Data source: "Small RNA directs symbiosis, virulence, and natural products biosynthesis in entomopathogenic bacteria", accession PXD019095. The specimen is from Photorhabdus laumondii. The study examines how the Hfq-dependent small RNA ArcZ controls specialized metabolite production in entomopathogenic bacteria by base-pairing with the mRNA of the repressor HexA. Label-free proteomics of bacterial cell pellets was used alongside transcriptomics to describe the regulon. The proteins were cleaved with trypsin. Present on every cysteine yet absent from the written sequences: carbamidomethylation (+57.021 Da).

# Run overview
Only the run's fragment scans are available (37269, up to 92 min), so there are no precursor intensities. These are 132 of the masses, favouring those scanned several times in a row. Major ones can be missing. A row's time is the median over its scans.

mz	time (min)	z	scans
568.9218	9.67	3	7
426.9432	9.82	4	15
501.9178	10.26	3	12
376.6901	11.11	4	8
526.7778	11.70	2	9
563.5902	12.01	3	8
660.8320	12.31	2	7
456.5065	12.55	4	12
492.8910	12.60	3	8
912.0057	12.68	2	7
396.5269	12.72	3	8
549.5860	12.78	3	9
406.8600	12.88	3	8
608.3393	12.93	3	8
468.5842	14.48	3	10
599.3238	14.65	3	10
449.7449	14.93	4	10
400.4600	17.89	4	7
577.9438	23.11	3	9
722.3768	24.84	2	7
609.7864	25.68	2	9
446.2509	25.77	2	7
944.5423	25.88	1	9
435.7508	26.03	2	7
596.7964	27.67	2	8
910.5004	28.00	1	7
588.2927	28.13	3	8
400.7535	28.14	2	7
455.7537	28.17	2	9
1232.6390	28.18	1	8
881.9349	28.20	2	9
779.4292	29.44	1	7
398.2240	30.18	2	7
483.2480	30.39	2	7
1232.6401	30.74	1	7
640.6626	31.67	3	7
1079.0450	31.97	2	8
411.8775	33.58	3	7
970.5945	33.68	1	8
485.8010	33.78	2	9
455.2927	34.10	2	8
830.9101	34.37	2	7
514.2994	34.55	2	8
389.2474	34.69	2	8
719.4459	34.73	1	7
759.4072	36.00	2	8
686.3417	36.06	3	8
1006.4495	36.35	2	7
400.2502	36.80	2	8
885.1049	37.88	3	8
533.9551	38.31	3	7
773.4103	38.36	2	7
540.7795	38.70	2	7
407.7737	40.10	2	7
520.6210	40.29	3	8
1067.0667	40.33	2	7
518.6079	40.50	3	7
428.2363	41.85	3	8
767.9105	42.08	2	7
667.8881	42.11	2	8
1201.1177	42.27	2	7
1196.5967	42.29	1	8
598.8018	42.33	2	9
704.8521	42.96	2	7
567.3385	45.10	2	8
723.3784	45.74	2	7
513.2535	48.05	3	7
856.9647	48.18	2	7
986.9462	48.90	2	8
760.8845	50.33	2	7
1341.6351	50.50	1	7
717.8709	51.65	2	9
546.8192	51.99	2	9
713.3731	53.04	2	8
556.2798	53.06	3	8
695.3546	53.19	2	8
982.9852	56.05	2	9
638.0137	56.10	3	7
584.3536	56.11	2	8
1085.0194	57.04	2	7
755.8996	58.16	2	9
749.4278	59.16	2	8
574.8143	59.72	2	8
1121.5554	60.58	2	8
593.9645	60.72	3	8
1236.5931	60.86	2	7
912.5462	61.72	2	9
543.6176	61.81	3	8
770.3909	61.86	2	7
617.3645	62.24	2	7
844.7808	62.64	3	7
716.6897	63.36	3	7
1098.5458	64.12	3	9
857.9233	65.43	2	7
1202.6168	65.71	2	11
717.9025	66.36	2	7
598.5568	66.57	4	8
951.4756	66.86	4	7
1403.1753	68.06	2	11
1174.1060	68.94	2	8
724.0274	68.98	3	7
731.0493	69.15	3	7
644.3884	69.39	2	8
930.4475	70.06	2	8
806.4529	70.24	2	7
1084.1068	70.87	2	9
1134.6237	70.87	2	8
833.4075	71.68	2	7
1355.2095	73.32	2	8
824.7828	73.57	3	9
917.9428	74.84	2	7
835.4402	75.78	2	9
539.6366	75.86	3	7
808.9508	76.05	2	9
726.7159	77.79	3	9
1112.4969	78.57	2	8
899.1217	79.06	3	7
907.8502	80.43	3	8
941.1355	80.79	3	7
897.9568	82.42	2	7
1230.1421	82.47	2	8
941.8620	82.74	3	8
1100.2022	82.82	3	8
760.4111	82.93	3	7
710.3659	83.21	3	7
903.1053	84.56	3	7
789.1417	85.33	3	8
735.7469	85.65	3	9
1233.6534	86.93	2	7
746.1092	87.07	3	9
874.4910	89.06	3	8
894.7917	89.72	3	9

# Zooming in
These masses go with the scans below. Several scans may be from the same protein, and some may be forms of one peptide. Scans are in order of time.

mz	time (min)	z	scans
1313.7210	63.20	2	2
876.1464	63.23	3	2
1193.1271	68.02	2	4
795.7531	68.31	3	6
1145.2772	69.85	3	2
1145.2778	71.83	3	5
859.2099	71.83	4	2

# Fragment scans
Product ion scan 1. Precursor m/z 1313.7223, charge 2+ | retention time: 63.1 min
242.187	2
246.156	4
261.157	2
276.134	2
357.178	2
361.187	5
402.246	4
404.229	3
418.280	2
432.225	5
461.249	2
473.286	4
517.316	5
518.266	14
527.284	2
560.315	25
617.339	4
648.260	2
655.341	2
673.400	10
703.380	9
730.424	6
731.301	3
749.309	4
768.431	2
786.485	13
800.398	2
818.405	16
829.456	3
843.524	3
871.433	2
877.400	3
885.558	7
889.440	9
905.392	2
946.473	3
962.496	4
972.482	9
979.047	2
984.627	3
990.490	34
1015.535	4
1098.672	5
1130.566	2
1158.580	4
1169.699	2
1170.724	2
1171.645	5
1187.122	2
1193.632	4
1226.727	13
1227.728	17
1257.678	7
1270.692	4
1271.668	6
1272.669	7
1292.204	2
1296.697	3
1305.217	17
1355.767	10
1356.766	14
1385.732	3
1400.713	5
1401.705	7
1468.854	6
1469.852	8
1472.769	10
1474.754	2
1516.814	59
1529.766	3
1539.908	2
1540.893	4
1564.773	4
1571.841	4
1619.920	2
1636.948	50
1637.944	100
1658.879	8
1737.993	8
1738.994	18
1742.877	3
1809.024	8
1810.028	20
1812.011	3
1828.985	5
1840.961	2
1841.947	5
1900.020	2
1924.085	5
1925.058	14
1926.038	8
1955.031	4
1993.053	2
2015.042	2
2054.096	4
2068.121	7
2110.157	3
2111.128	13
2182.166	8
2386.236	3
Top candidate: IKGFAGEDATPALEGANVVLISAGVAR (high, 90%)
From: Malate dehydrogenase (mdh, Q7MYW9)
Annotation: 242.19 = b2; 246.16 = y2; 276.13 = internal GFA; 402.25 = y4; 404.23 = internal KGFA; 473.29 = y5; 517.32 = b5; 560.32 = y6; 673.40 = y7; 703.38 = b7; 786.49 = y8; 800.40 = b8-H2O; 818.41 = b8; 871.43 = b18++; 885.56 = y9; 889.44 = b9; 962.50 = a10; 972.48 = b10-H2O; 984.63 = y10; 990.49 = b10; 1098.67 = y11; 1158.58 = b12; 1169.70 = y12; 1226.73 = y13; 1227.73 = y13 13C; 1271.67 = b13; 1272.67 = b13 13C; 1305.22 = p-NH3++; 1355.77 = y14; 1356.77 = y14 13C; 1400.71 = b14; 1401.71 = b14 13C; 1468.85 = y15; 1469.85 = y15 13C; 1539.91 = y16; 1619.92 = y17-NH3; 1636.95 = y17; 1737.99 = y18; 1809.02 = y19; 1840.96 = b19; 1841.95 = b19 13C; 1924.09 = y20; 2110.16 = y22

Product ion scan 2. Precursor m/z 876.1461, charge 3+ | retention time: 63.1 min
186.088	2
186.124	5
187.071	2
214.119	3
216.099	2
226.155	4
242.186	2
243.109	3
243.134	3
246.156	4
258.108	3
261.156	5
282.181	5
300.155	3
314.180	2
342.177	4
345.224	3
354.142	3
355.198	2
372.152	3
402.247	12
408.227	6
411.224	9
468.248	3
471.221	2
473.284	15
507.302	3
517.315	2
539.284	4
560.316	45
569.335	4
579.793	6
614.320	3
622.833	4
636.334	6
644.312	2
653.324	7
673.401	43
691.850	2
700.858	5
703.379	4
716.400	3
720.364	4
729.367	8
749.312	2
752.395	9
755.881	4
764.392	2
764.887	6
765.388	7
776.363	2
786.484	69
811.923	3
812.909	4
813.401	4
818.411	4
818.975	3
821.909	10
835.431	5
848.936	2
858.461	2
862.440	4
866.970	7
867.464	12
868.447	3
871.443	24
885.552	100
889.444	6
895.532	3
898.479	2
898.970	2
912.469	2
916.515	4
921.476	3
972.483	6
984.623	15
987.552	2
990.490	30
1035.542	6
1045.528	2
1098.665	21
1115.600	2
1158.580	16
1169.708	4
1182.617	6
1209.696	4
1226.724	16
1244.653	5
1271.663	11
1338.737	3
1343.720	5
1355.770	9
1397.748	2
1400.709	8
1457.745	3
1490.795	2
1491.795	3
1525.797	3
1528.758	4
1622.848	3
The same neutral mass as scan 1, at another charge and at about the same time. Shared peaks include scan 1's y7, y8, y9, y10, y11, y12, y13 and y14.
Top candidate: IKGFAGEDATPALEGANVVLISAGVAR (very high, 99%)
From: Malate dehydrogenase (mdh, Q7MYW9)
Annotation: 186.09 = internal AN; 186.12 = internal KG; 187.07 = internal GE; 214.12 = internal NV; 216.10 = internal SAG; 242.19 = b2; 243.11 = internal GAN; 243.13 = internal LE; 246.16 = y2; 258.11 = internal AGE; 282.18 = b3-NH3; 300.16 = internal LEG; 342.18 = internal GANV; 345.22 = y3; 372.15 = internal EGAN; 402.25 = y4; 411.22 = internal PALE; 468.25 = internal PALEG; 473.28 = y5; 517.32 = b5; 539.28 = internal PALEGA; 560.32 = y6; 579.79 = b12++; 636.33 = b13++; 673.40 = y7; 691.85 = b14-H2O++; 700.86 = b14++; 703.38 = b7; 720.36 = b15-H2O++; 729.37 = b15++; 755.88 = b16-H2O++; 764.89 = b16++; 765.39 = b16++ 13C; 786.48 = y8; 812.91 = b17-H2O++; 813.40 = b17-NH3++; 818.41 = b8; 818.98 = y17++; 821.91 = b17++; 862.44 = b18-H2O++; 871.44 = b18++; 885.55 = y9; 889.44 = b9; 912.47 = b19-NH3++; 972.48 = b10-H2O; 984.62 = y10; 990.49 = b10; 1098.67 = y11; 1158.58 = b12; 1169.71 = y12; 1182.62 = b25-NH3++; 1209.70 = y13-NH3; 1226.72 = y13; 1271.66 = b13; 1338.74 = y14-NH3; 1355.77 = y14; 1400.71 = b14; 1528.76 = b16
Probable second peptide in the scan: KPETLFTVAQEVFNK, charge 2, m/z 875.97; its peaks: 226.16 = b2; 261.16 = y2; 355.20 = b3; 408.23 = y3; 569.34 = b5; 716.40 = b6; 764.39 = y6; 835.43 = y7; 916.52 = b8; 987.55 = b9; 1035.54 = y9; 1115.60 = b10; 1244.65 = b11; 1343.72 = b12; 1490.80 = b13; 1525.80 = y13; 1622.85 = y14

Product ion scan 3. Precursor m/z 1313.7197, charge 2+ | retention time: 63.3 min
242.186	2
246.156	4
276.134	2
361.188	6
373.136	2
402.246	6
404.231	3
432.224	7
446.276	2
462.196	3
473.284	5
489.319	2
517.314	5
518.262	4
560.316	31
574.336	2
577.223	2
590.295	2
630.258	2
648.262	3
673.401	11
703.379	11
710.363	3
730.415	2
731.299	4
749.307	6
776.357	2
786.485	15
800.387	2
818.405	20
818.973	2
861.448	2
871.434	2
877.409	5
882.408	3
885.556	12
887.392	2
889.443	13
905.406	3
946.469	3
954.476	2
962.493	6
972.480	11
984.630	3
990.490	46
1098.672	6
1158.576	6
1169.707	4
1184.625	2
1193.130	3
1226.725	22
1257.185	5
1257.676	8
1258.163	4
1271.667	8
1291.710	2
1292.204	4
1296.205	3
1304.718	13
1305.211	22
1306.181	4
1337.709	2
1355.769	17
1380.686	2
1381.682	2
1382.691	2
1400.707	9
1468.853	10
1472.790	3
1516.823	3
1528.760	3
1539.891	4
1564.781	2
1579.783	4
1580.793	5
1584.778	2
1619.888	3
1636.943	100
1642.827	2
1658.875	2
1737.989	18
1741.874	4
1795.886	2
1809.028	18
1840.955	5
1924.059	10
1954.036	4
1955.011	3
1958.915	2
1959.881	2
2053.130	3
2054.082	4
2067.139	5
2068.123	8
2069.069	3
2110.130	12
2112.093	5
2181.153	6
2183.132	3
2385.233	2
The same precursor as scan 1 and at about the same time. The peaks in common include scan 1's y14, y15, y16, y17, y18, y19, y20 and y22.
Top candidate: IKGFAGEDATPALEGANVVLISAGVAR (very high, 99%)
From: Malate dehydrogenase (mdh, Q7MYW9)
Annotation: 242.19 = b2; 246.16 = y2; 276.13 = internal GFA; 373.14 = internal AGED; 402.25 = y4; 404.23 = internal KGFA; 446.28 = b4; 473.28 = y5; 489.32 = a5; 517.31 = b5; 560.32 = y6; 574.34 = b6; 673.40 = y7; 703.38 = b7; 786.49 = y8; 800.39 = b8-H2O; 818.41 = b8; 818.97 = y17++; 861.45 = a9; 871.43 = b18++; 885.56 = y9; 889.44 = b9; 962.49 = a10; 972.48 = b10-H2O; 984.63 = y10; 990.49 = b10; 1098.67 = y11; 1158.58 = b12; 1169.71 = y12; 1184.63 = y25-NH3++; 1193.13 = y25++; 1226.73 = y13; 1257.19 = y26++; 1257.68 = y26++ 13C; 1258.16 = y26++ 13C2; 1271.67 = b13; 1304.72 = p-H2O++; 1305.21 = p-NH3++; 1355.77 = y14; 1382.69 = b14-H2O; 1400.71 = b14; 1468.85 = y15; 1528.76 = b16; 1539.89 = y16; 1636.94 = y17; 1642.83 = b17; 1737.99 = y18; 1741.87 = b18; 1809.03 = y19; 1840.96 = b19; 1924.06 = y20; 1954.04 = b20; 1955.01 = b20 13C; 2067.14 = b21; 2068.12 = b21 13C; 2110.13 = y22; 2181.15 = y23; 2385.23 = y25

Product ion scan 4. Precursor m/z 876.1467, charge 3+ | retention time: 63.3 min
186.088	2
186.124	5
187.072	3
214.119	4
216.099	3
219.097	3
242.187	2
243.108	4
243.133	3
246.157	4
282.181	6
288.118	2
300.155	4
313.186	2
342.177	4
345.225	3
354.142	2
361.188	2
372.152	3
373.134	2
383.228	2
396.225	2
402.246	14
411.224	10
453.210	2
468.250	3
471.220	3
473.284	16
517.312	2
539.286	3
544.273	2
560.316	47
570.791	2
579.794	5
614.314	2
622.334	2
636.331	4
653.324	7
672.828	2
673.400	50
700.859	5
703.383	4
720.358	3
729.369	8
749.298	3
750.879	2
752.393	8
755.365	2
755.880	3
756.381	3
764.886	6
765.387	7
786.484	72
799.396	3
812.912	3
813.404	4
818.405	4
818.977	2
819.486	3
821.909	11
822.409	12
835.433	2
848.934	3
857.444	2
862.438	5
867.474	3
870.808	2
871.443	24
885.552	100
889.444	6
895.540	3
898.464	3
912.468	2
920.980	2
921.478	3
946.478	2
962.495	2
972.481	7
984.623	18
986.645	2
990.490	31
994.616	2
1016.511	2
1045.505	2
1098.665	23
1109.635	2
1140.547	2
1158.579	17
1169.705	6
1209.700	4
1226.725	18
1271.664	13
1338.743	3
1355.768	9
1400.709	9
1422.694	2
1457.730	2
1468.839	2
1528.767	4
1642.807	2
The same precursor as scan 2 and at about the same time. The peaks in common include that scan's y8, y9, y10, y11, y12, y13, y14 and y17++.
Top candidate: IKGFAGEDATPALEGANVVLISAGVAR (very high, 99%)
From: Malate dehydrogenase (mdh, Q7MYW9)
Annotation: 186.09 = internal AN; 186.12 = internal KG; 187.07 = internal GE; 214.12 = internal NV; 216.10 = internal SAG; 242.19 = b2; 243.11 = internal GAN; 243.13 = internal LE; 246.16 = y2; 282.18 = b3-NH3; 288.12 = internal DAT; 300.16 = internal LEG; 313.19 = internal NVV; 342.18 = internal GANV; 345.23 = y3; 372.15 = internal EGAN; 373.13 = internal AGED; 383.23 = internal TPAL; 402.25 = y4; 411.22 = internal PALE; 468.25 = internal PALEG; 473.28 = y5; 517.31 = b5; 539.29 = internal PALEGA; 544.27 = b11++; 560.32 = y6; 570.79 = b12-H2O++; 579.79 = b12++; 636.33 = b13++; 673.40 = y7; 700.86 = b14++; 703.38 = b7; 720.36 = b15-H2O++; 729.37 = b15++; 755.88 = b16-H2O++; 756.38 = b16-NH3++; 764.89 = b16++; 765.39 = b16++ 13C; 786.48 = y8; 818.41 = b8; 818.98 = y17++; 819.49 = y17++ 13C; 821.91 = b17++; 822.41 = b17++ 13C; 862.44 = b18-H2O++; 871.44 = b18++; 885.55 = y9; 889.44 = b9; 912.47 = b19-NH3++; 920.98 = b19++; 921.48 = b19++ 13C; 962.50 = a10; 972.48 = b10-H2O; 984.62 = y10; 990.49 = b10; 1098.67 = y11; 1158.58 = b12; 1169.71 = y12; 1209.70 = y13-NH3; 1226.73 = y13; 1271.66 = b13; 1338.74 = y14-NH3; 1355.77 = y14; 1400.71 = b14; 1457.73 = b15; 1468.84 = y15; 1528.77 = b16; 1642.81 = b17

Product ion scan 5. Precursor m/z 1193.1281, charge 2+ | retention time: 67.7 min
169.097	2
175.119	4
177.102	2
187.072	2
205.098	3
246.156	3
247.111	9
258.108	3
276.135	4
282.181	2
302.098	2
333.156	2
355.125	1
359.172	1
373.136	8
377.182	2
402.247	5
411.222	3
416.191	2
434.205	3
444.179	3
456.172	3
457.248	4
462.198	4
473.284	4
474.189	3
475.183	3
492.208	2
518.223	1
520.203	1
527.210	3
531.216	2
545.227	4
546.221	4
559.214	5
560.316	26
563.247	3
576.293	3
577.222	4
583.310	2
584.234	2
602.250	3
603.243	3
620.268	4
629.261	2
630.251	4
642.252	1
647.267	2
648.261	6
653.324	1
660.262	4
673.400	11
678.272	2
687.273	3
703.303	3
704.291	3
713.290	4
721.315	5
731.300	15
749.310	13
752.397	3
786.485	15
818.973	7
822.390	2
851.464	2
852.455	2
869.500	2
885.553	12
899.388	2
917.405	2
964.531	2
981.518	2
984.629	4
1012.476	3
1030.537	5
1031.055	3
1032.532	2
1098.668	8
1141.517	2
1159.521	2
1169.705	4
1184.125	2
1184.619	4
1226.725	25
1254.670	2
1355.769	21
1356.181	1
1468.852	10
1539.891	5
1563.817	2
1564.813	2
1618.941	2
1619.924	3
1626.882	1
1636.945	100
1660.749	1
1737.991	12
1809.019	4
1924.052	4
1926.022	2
Compared with scan 2, this peptide measures about 241.17 Da lighter. Shared peaks include that scan's y8, y9, y10, y11, y12, y13, y14 and y17++. Shifted by that mass: that scan's b5 to 276.14 (b3 here), b7 to 462.20 (b5 here), b9 to 648.26 (b7 here), b10 to 749.31 (b8 here), b12 to 917.41 (b10 here).
Top candidate: GFAGEDATPALEGANVVLISAGVAR (very high, 99%)
From: Malate dehydrogenase (mdh, Q7MYW9)
Annotation: 169.10 = internal PA; 175.12 = y1; 177.10 = a2; 187.07 = internal GE; 205.10 = b2; 246.16 = y2; 258.11 = internal AGE; 276.14 = b3; 282.18 = internal PAL; 302.10 = internal GED; 333.16 = b4; 373.14 = internal AGED; 402.25 = y4; 411.22 = internal PALE; 434.21 = a5; 462.20 = b5; 473.28 = y5; 559.21 = b6-H2O; 560.32 = y6; 577.22 = b6; 620.27 = a7; 630.25 = b7-H2O; 648.26 = b7; 673.40 = y7; 721.32 = a8; 731.30 = b8-H2O; 749.31 = b8; 786.49 = y8; 818.97 = y17++; 869.50 = y18++; 885.55 = y9; 899.39 = b10-H2O; 917.41 = b10; 984.63 = y10; 1012.48 = b11-H2O; 1098.67 = y11; 1141.52 = b12-H2O; 1159.52 = b12; 1169.71 = y12; 1184.13 = p-H2O++; 1184.62 = p-NH3++; 1226.73 = y13; 1355.77 = y14; 1468.85 = y15; 1539.89 = y16; 1618.94 = y17-H2O; 1619.92 = y17-NH3; 1636.95 = y17; 1737.99 = y18; 1809.02 = y19; 1924.05 = y20

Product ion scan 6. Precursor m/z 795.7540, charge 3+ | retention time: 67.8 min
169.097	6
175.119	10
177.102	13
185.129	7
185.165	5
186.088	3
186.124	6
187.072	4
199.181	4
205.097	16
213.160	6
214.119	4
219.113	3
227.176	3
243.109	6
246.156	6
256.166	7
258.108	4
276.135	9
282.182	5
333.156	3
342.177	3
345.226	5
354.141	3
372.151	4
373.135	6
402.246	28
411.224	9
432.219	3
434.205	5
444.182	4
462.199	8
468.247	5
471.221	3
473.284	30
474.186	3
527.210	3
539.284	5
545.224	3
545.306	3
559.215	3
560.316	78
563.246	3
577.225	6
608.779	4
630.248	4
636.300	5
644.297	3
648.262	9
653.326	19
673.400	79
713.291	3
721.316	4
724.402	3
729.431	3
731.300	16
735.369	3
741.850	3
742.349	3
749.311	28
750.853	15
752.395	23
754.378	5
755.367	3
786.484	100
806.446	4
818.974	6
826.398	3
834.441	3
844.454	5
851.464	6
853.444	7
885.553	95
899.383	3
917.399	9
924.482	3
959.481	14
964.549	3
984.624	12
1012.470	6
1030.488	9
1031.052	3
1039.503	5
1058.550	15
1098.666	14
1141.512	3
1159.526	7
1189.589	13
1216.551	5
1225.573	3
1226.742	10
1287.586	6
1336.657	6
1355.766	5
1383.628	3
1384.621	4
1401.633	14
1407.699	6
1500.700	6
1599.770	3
Same neutral mass as scan 5, in a different charge state and at about the same time. Shared peaks include that scan's y6, y7, y8, y9, y10, y11, y14 and y17++.
Top candidate: GFAGEDATPALEGANVVLISAGVAR (very high, 99%)
From: Malate dehydrogenase (mdh, Q7MYW9)
Annotation: 169.10 = internal PA; 175.12 = y1; 177.10 = a2; 185.13 = internal AL; 185.17 = internal VL-CO; 186.09 = internal AN; 186.12 = internal NV-CO; 187.07 = internal GE; 199.18 = internal LI-CO; 205.10 = b2; 213.16 = internal VL; 214.12 = internal NV; 219.11 = internal FA; 227.18 = internal LI; 243.11 = internal GAN; 246.16 = y2; 258.11 = internal AGE; 276.14 = b3; 282.18 = internal PAL; 333.16 = b4; 342.18 = internal GANV; 345.23 = y3; 372.15 = internal EGAN; 373.14 = internal AGED; 402.25 = y4; 411.22 = internal PALE; 434.21 = a5; 462.20 = b5; 468.25 = internal PALEG; 473.28 = y5; 539.28 = internal PALEGA; 559.22 = b6-H2O; 560.32 = y6; 577.23 = b6; 630.25 = b7-H2O; 648.26 = b7; 673.40 = y7; 721.32 = a8; 731.30 = b8-H2O; 749.31 = b8; 786.48 = y8; 818.97 = y17++; 885.55 = y9; 899.38 = b10-H2O; 917.40 = b10; 984.62 = y10; 1012.47 = b11-H2O; 1030.49 = b11; 1098.67 = y11; 1141.51 = b12-H2O; 1159.53 = b12; 1216.55 = b13; 1287.59 = b14; 1355.77 = y14; 1383.63 = b15-H2O; 1384.62 = b15-H2O 13C; 1401.63 = b15; 1500.70 = b16; 1599.77 = b17

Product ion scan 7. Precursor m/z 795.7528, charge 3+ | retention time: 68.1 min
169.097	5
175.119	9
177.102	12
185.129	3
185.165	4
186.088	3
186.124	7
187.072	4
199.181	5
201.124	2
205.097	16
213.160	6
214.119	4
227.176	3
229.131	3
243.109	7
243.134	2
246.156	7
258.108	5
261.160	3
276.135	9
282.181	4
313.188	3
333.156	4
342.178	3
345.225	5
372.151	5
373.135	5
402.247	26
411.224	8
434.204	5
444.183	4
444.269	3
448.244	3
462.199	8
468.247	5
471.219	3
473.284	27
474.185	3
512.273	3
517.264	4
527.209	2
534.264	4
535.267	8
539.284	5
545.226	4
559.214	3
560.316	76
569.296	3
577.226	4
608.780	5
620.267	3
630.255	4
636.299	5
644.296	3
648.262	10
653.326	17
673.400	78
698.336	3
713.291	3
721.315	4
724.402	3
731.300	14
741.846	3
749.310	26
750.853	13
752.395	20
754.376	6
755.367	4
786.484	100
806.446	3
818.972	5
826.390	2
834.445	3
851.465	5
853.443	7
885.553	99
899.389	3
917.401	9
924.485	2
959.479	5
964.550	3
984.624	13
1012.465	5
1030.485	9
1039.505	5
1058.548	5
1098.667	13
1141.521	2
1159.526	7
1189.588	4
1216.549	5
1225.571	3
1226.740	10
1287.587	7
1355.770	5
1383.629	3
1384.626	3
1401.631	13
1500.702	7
Same precursor as scan 6 and at about the same time. Recurring here: that scan's y6, y7, y8, y9, y10, y11, y14 and y17++.
Top candidate: GFAGEDATPALEGANVVLISAGVAR (very high, 99%)
From: Malate dehydrogenase (mdh, Q7MYW9)
Annotation: 169.10 = internal PA; 175.12 = y1; 177.10 = a2; 185.13 = internal AL; 185.17 = internal VL-CO; 186.09 = internal AN; 186.12 = internal NV-CO; 187.07 = internal GE; 199.18 = internal LI-CO; 201.12 = internal IS; 205.10 = b2; 213.16 = internal VL; 214.12 = internal NV; 227.18 = internal LI; 229.13 = y2-NH3; 243.11 = internal GAN; 243.13 = internal LE; 246.16 = y2; 258.11 = internal AGE; 276.14 = b3; 282.18 = internal PAL; 313.19 = internal NVV; 333.16 = b4; 342.18 = internal GANV; 345.23 = y3; 372.15 = internal EGAN; 373.14 = internal AGED; 402.25 = y4; 411.22 = internal PALE; 434.20 = a5; 462.20 = b5; 468.25 = internal PALEG; 473.28 = y5; 539.28 = internal PALEGA; 559.21 = b6-H2O; 560.32 = y6; 577.23 = b6; 620.27 = a7; 630.26 = b7-H2O; 648.26 = b7; 673.40 = y7; 721.32 = a8; 731.30 = b8-H2O; 749.31 = b8; 786.48 = y8; 818.97 = y17++; 885.55 = y9; 899.39 = b10-H2O; 917.40 = b10; 984.62 = y10; 1030.49 = b11; 1098.67 = y11; 1141.52 = b12-H2O; 1159.53 = b12; 1216.55 = b13; 1287.59 = b14; 1355.77 = y14; 1383.63 = b15-H2O; 1384.63 = b15-H2O 13C; 1401.63 = b15; 1500.70 = b16

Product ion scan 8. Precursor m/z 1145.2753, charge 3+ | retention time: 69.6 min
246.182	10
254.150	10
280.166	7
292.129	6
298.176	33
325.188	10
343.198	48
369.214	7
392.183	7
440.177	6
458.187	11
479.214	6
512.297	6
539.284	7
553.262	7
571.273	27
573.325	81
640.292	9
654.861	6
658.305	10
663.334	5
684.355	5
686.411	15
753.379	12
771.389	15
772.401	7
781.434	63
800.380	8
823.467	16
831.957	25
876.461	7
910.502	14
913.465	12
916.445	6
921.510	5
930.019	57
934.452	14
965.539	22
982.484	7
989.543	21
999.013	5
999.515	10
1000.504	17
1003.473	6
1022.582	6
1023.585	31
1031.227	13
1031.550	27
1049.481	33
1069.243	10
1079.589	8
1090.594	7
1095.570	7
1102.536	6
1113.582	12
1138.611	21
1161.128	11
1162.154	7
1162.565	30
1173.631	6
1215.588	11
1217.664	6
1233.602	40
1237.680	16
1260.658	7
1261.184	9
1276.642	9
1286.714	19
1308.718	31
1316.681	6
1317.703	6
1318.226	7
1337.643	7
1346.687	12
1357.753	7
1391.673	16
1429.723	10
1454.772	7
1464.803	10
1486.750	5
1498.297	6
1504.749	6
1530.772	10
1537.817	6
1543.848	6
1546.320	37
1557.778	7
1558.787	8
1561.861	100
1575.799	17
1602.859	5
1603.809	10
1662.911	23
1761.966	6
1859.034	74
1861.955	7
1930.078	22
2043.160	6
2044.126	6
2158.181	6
Top candidate: TQLPSGSELSLYDIAPVTPGVAVDLSHIPTEVK (very high, 99%)
From: Malate dehydrogenase (mdh, Q7MYW9)
Annotation: 246.18 = y2; 254.15 = internal PGV; 280.17 = internal LPS-H2O; 298.18 = internal LPS; 325.19 = b3-H2O; 343.20 = b3; 369.21 = internal APVT; 392.18 = internal LYD; 458.19 = internal PSGSE; 479.21 = internal SLYD; 512.30 = y9++; 539.28 = internal PGVAVD; 571.27 = internal PSGSEL; 573.33 = y5; 654.86 = y12++; 686.41 = y6; 781.43 = y15++; 800.38 = b8; 823.47 = y7; 831.96 = y16++; 910.50 = y8; 913.47 = b9; 921.51 = y18-NH3++; 930.02 = y18++; 965.54 = y19++; 982.48 = b10-H2O; 1000.50 = b10; 1023.59 = y9; 1031.23 = y30+++; 1031.55 = y30+++ 13C; 1079.59 = y21++; 1095.57 = b11-H2O; 1113.58 = b11; 1138.61 = y10; 1161.13 = y22++; 1217.66 = y23++; 1237.68 = y11; 1261.18 = y24++; 1276.64 = b12; 1308.72 = y12; 1391.67 = b13; 1464.80 = y14; 1486.75 = b14-H2O; 1504.75 = b14; 1543.85 = y15-H2O; 1546.32 = y30++; 1557.78 = b15-H2O; 1558.79 = b15-H2O 13C; 1561.86 = y15; 1575.80 = b15; 1602.86 = y31++; 1662.91 = y16; 1761.97 = y17; 1859.03 = y18; 1930.08 = y19; 2043.16 = y20; 2158.18 = y21

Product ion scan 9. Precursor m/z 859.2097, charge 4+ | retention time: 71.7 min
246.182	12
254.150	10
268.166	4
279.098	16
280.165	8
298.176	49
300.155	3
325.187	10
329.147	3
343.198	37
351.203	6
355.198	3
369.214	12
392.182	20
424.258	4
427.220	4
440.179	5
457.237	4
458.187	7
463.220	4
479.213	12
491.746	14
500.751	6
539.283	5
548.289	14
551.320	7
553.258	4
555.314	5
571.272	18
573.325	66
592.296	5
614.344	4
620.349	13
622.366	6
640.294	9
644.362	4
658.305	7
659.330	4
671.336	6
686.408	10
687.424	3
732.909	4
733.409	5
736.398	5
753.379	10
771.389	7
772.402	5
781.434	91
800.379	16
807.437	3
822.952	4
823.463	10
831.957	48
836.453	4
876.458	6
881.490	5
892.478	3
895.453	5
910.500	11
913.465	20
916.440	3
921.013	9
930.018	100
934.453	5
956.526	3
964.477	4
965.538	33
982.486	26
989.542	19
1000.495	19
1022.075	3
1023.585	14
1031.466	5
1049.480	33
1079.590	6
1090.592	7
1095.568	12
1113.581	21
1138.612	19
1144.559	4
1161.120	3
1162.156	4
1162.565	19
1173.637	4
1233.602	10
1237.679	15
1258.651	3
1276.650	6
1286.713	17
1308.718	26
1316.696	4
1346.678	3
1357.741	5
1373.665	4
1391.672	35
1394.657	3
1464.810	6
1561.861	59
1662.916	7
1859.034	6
Same neutral mass as scan 8, at another charge, but 2 min later. The peaks in common include scan 8's y15++, y16, y16++, y18, y18++, y19++, y21++ and y22++.
Top candidate: TQLPSGSELSLYDIAPVTPGVAVDLSHIPTEVK (very high, 99%)
From: Malate dehydrogenase (mdh, Q7MYW9)
Annotation: 246.18 = y2; 254.15 = internal PGV; 268.17 = internal APV; 279.10 = internal YD; 280.17 = internal LPS-H2O; 298.18 = internal LPS; 300.16 = internal DIA; 325.19 = b3-H2O; 329.15 = internal PSGS; 343.20 = b3; 355.20 = internal LPSG; 369.21 = internal APVT; 392.18 = internal LYD; 424.26 = internal PGVAV; 427.22 = internal PTEV; 458.19 = internal PSGSE; 463.22 = internal YDIA; 479.21 = internal SLYD; 539.28 = internal PGVAVD; 551.32 = internal PVTPGV; 555.31 = y5-H2O; 571.27 = internal PSGSEL; 573.33 = y5; 620.35 = y18+++; 671.34 = b7; 686.41 = y6; 732.91 = y14++; 733.41 = y14++ 13C; 781.43 = y15++; 800.38 = b8; 822.95 = y16-H2O++; 823.46 = y7; 831.96 = y16++; 881.49 = y17++; 895.45 = b9-H2O; 910.50 = y8; 913.47 = b9; 921.01 = y18-H2O++; 930.02 = y18++; 956.53 = y19-H2O++; 965.54 = y19++; 982.49 = b10-H2O; 1000.50 = b10; 1022.08 = y20++; 1023.59 = y9; 1079.59 = y21++; 1095.57 = b11-H2O; 1113.58 = b11; 1138.61 = y10; 1161.12 = y22++; 1237.68 = y11; 1276.65 = b12; 1308.72 = y12; 1373.67 = b13-H2O; 1391.67 = b13; 1464.81 = y14; 1561.86 = y15; 1662.92 = y16; 1859.03 = y18

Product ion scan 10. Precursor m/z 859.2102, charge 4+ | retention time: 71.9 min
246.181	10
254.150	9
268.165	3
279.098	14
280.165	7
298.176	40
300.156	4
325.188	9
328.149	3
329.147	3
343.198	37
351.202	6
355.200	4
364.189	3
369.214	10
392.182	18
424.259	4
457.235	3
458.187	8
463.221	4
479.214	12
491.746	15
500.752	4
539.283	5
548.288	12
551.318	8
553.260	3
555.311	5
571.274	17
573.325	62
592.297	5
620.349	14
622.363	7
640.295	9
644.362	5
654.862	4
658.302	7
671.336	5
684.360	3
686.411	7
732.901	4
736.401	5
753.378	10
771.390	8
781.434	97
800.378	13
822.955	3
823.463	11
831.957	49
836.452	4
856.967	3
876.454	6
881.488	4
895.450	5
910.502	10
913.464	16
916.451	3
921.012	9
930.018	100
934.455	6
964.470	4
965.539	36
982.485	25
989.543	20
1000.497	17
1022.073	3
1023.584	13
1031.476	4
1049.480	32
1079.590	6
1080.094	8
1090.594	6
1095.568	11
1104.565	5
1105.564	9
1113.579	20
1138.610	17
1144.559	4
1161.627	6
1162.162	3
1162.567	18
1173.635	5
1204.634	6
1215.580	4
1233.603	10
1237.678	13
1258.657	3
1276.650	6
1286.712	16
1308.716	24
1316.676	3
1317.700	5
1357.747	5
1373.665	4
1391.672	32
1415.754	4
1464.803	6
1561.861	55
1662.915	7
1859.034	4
The same precursor as scan 9 and at about the same time. Recurring here: that scan's y16++, y17++, y18, y18++, y18+++, y19++, y20++ and y21++.
Top candidate: TQLPSGSELSLYDIAPVTPGVAVDLSHIPTEVK (very high, 99%)
From: Malate dehydrogenase (mdh, Q7MYW9)
Annotation: 246.18 = y2; 254.15 = internal PGV; 268.17 = internal APV; 279.10 = internal YD; 280.17 = internal LPS-H2O; 298.18 = internal LPS; 300.16 = internal DIA; 325.19 = b3-H2O; 328.15 = internal PTE; 329.15 = internal PSGS; 343.20 = b3; 355.20 = internal LPSG; 364.19 = internal SLY; 369.21 = internal APVT; 392.18 = internal LYD; 424.26 = internal PGVAV; 458.19 = internal PSGSE; 463.22 = internal YDIA; 479.21 = internal SLYD; 539.28 = internal PGVAVD; 551.32 = internal PVTPGV; 555.31 = y5-H2O; 571.27 = internal PSGSEL; 573.33 = y5; 620.35 = y18+++; 654.86 = y12++; 671.34 = b7; 686.41 = y6; 732.90 = y14++; 781.43 = y15++; 800.38 = b8; 822.96 = y16-H2O++; 823.46 = y7; 831.96 = y16++; 881.49 = y17++; 895.45 = b9-H2O; 910.50 = y8; 913.46 = b9; 921.01 = y18-H2O++; 930.02 = y18++; 965.54 = y19++; 982.49 = b10-H2O; 1000.50 = b10; 1022.07 = y20++; 1023.58 = y9; 1079.59 = y21++; 1080.09 = y21++ 13C; 1095.57 = b11-H2O; 1113.58 = b11; 1138.61 = y10; 1237.68 = y11; 1276.65 = b12; 1308.72 = y12; 1373.67 = b13-H2O; 1391.67 = b13; 1464.80 = y14; 1561.86 = y15; 1662.92 = y16; 1859.03 = y18

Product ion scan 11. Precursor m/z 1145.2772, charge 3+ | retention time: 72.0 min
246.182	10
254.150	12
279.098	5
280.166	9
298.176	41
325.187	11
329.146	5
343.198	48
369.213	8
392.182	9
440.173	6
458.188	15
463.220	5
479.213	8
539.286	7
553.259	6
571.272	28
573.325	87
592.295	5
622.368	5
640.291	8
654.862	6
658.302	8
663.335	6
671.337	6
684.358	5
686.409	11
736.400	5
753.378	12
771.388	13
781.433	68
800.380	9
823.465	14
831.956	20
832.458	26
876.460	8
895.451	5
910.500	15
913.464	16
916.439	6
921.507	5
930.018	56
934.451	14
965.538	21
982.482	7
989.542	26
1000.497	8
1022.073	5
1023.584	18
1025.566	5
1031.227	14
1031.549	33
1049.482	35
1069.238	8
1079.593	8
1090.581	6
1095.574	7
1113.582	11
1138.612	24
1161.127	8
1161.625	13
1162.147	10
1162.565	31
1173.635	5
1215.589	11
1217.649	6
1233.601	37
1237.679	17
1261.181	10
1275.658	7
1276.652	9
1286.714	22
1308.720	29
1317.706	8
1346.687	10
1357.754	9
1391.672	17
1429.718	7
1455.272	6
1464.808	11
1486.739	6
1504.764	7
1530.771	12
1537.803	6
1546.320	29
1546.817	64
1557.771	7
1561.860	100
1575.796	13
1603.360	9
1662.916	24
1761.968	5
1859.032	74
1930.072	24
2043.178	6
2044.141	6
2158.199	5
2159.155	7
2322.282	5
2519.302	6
Same neutral mass as scan 9, in a different charge state and at about the same time. Shared peaks include that scan's y16, y16++, y18, y18++, y19++, y20++, y21++ and y22++.
Top candidate: TQLPSGSELSLYDIAPVTPGVAVDLSHIPTEVK (very high, 99%)
From: Malate dehydrogenase (mdh, Q7MYW9)
Annotation: 246.18 = y2; 254.15 = internal PGV; 279.10 = internal YD; 280.17 = internal LPS-H2O; 298.18 = internal LPS; 325.19 = b3-H2O; 329.15 = internal PSGS; 343.20 = b3; 369.21 = internal APVT; 392.18 = internal LYD; 458.19 = internal PSGSE; 463.22 = internal YDIA; 479.21 = internal SLYD; 539.29 = internal PGVAVD; 571.27 = internal PSGSEL; 573.33 = y5; 654.86 = y12++; 671.34 = b7; 686.41 = y6; 781.43 = y15++; 800.38 = b8; 823.47 = y7; 831.96 = y16++; 832.46 = y16++ 13C; 895.45 = b9-H2O; 910.50 = y8; 913.46 = b9; 921.51 = y18-NH3++; 930.02 = y18++; 965.54 = y19++; 982.48 = b10-H2O; 1000.50 = b10; 1022.07 = y20++; 1023.58 = y9; 1031.23 = y30+++; 1031.55 = y30+++ 13C; 1079.59 = y21++; 1095.57 = b11-H2O; 1113.58 = b11; 1138.61 = y10; 1161.13 = y22++; 1161.63 = y22++ 13C; 1237.68 = y11; 1261.18 = y24++; 1276.65 = b12; 1308.72 = y12; 1391.67 = b13; 1464.81 = y14; 1486.74 = b14-H2O; 1504.76 = b14; 1537.80 = y30-NH3++; 1546.32 = y30++; 1546.82 = y30++ 13C; 1557.77 = b15-H2O; 1561.86 = y15; 1575.80 = b15; 1662.92 = y16; 1761.97 = y17; 1859.03 = y18; 1930.07 = y19

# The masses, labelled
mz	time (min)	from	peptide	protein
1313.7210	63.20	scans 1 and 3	IKGFAGEDATPALEGANVVLISAGVAR	mdh
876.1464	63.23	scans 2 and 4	IKGFAGEDATPALEGANVVLISAGVAR	mdh
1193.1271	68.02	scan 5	GFAGEDATPALEGANVVLISAGVAR	mdh
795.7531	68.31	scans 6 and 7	GFAGEDATPALEGANVVLISAGVAR	mdh
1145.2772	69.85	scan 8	TQLPSGSELSLYDIAPVTPGVAVDLSHIPTEVK	mdh
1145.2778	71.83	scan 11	TQLPSGSELSLYDIAPVTPGVAVDLSHIPTEVK	mdh
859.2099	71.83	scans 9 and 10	TQLPSGSELSLYDIAPVTPGVAVDLSHIPTEVK	mdh

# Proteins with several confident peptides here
- Scans 1, 2, 3, 4, 5, 6, 7, 8, 9, 10 and 11: 3 peptides of Malate dehydrogenase (mdh, Q7MYW9). These scans cover residues 22-81 of its 312 residues.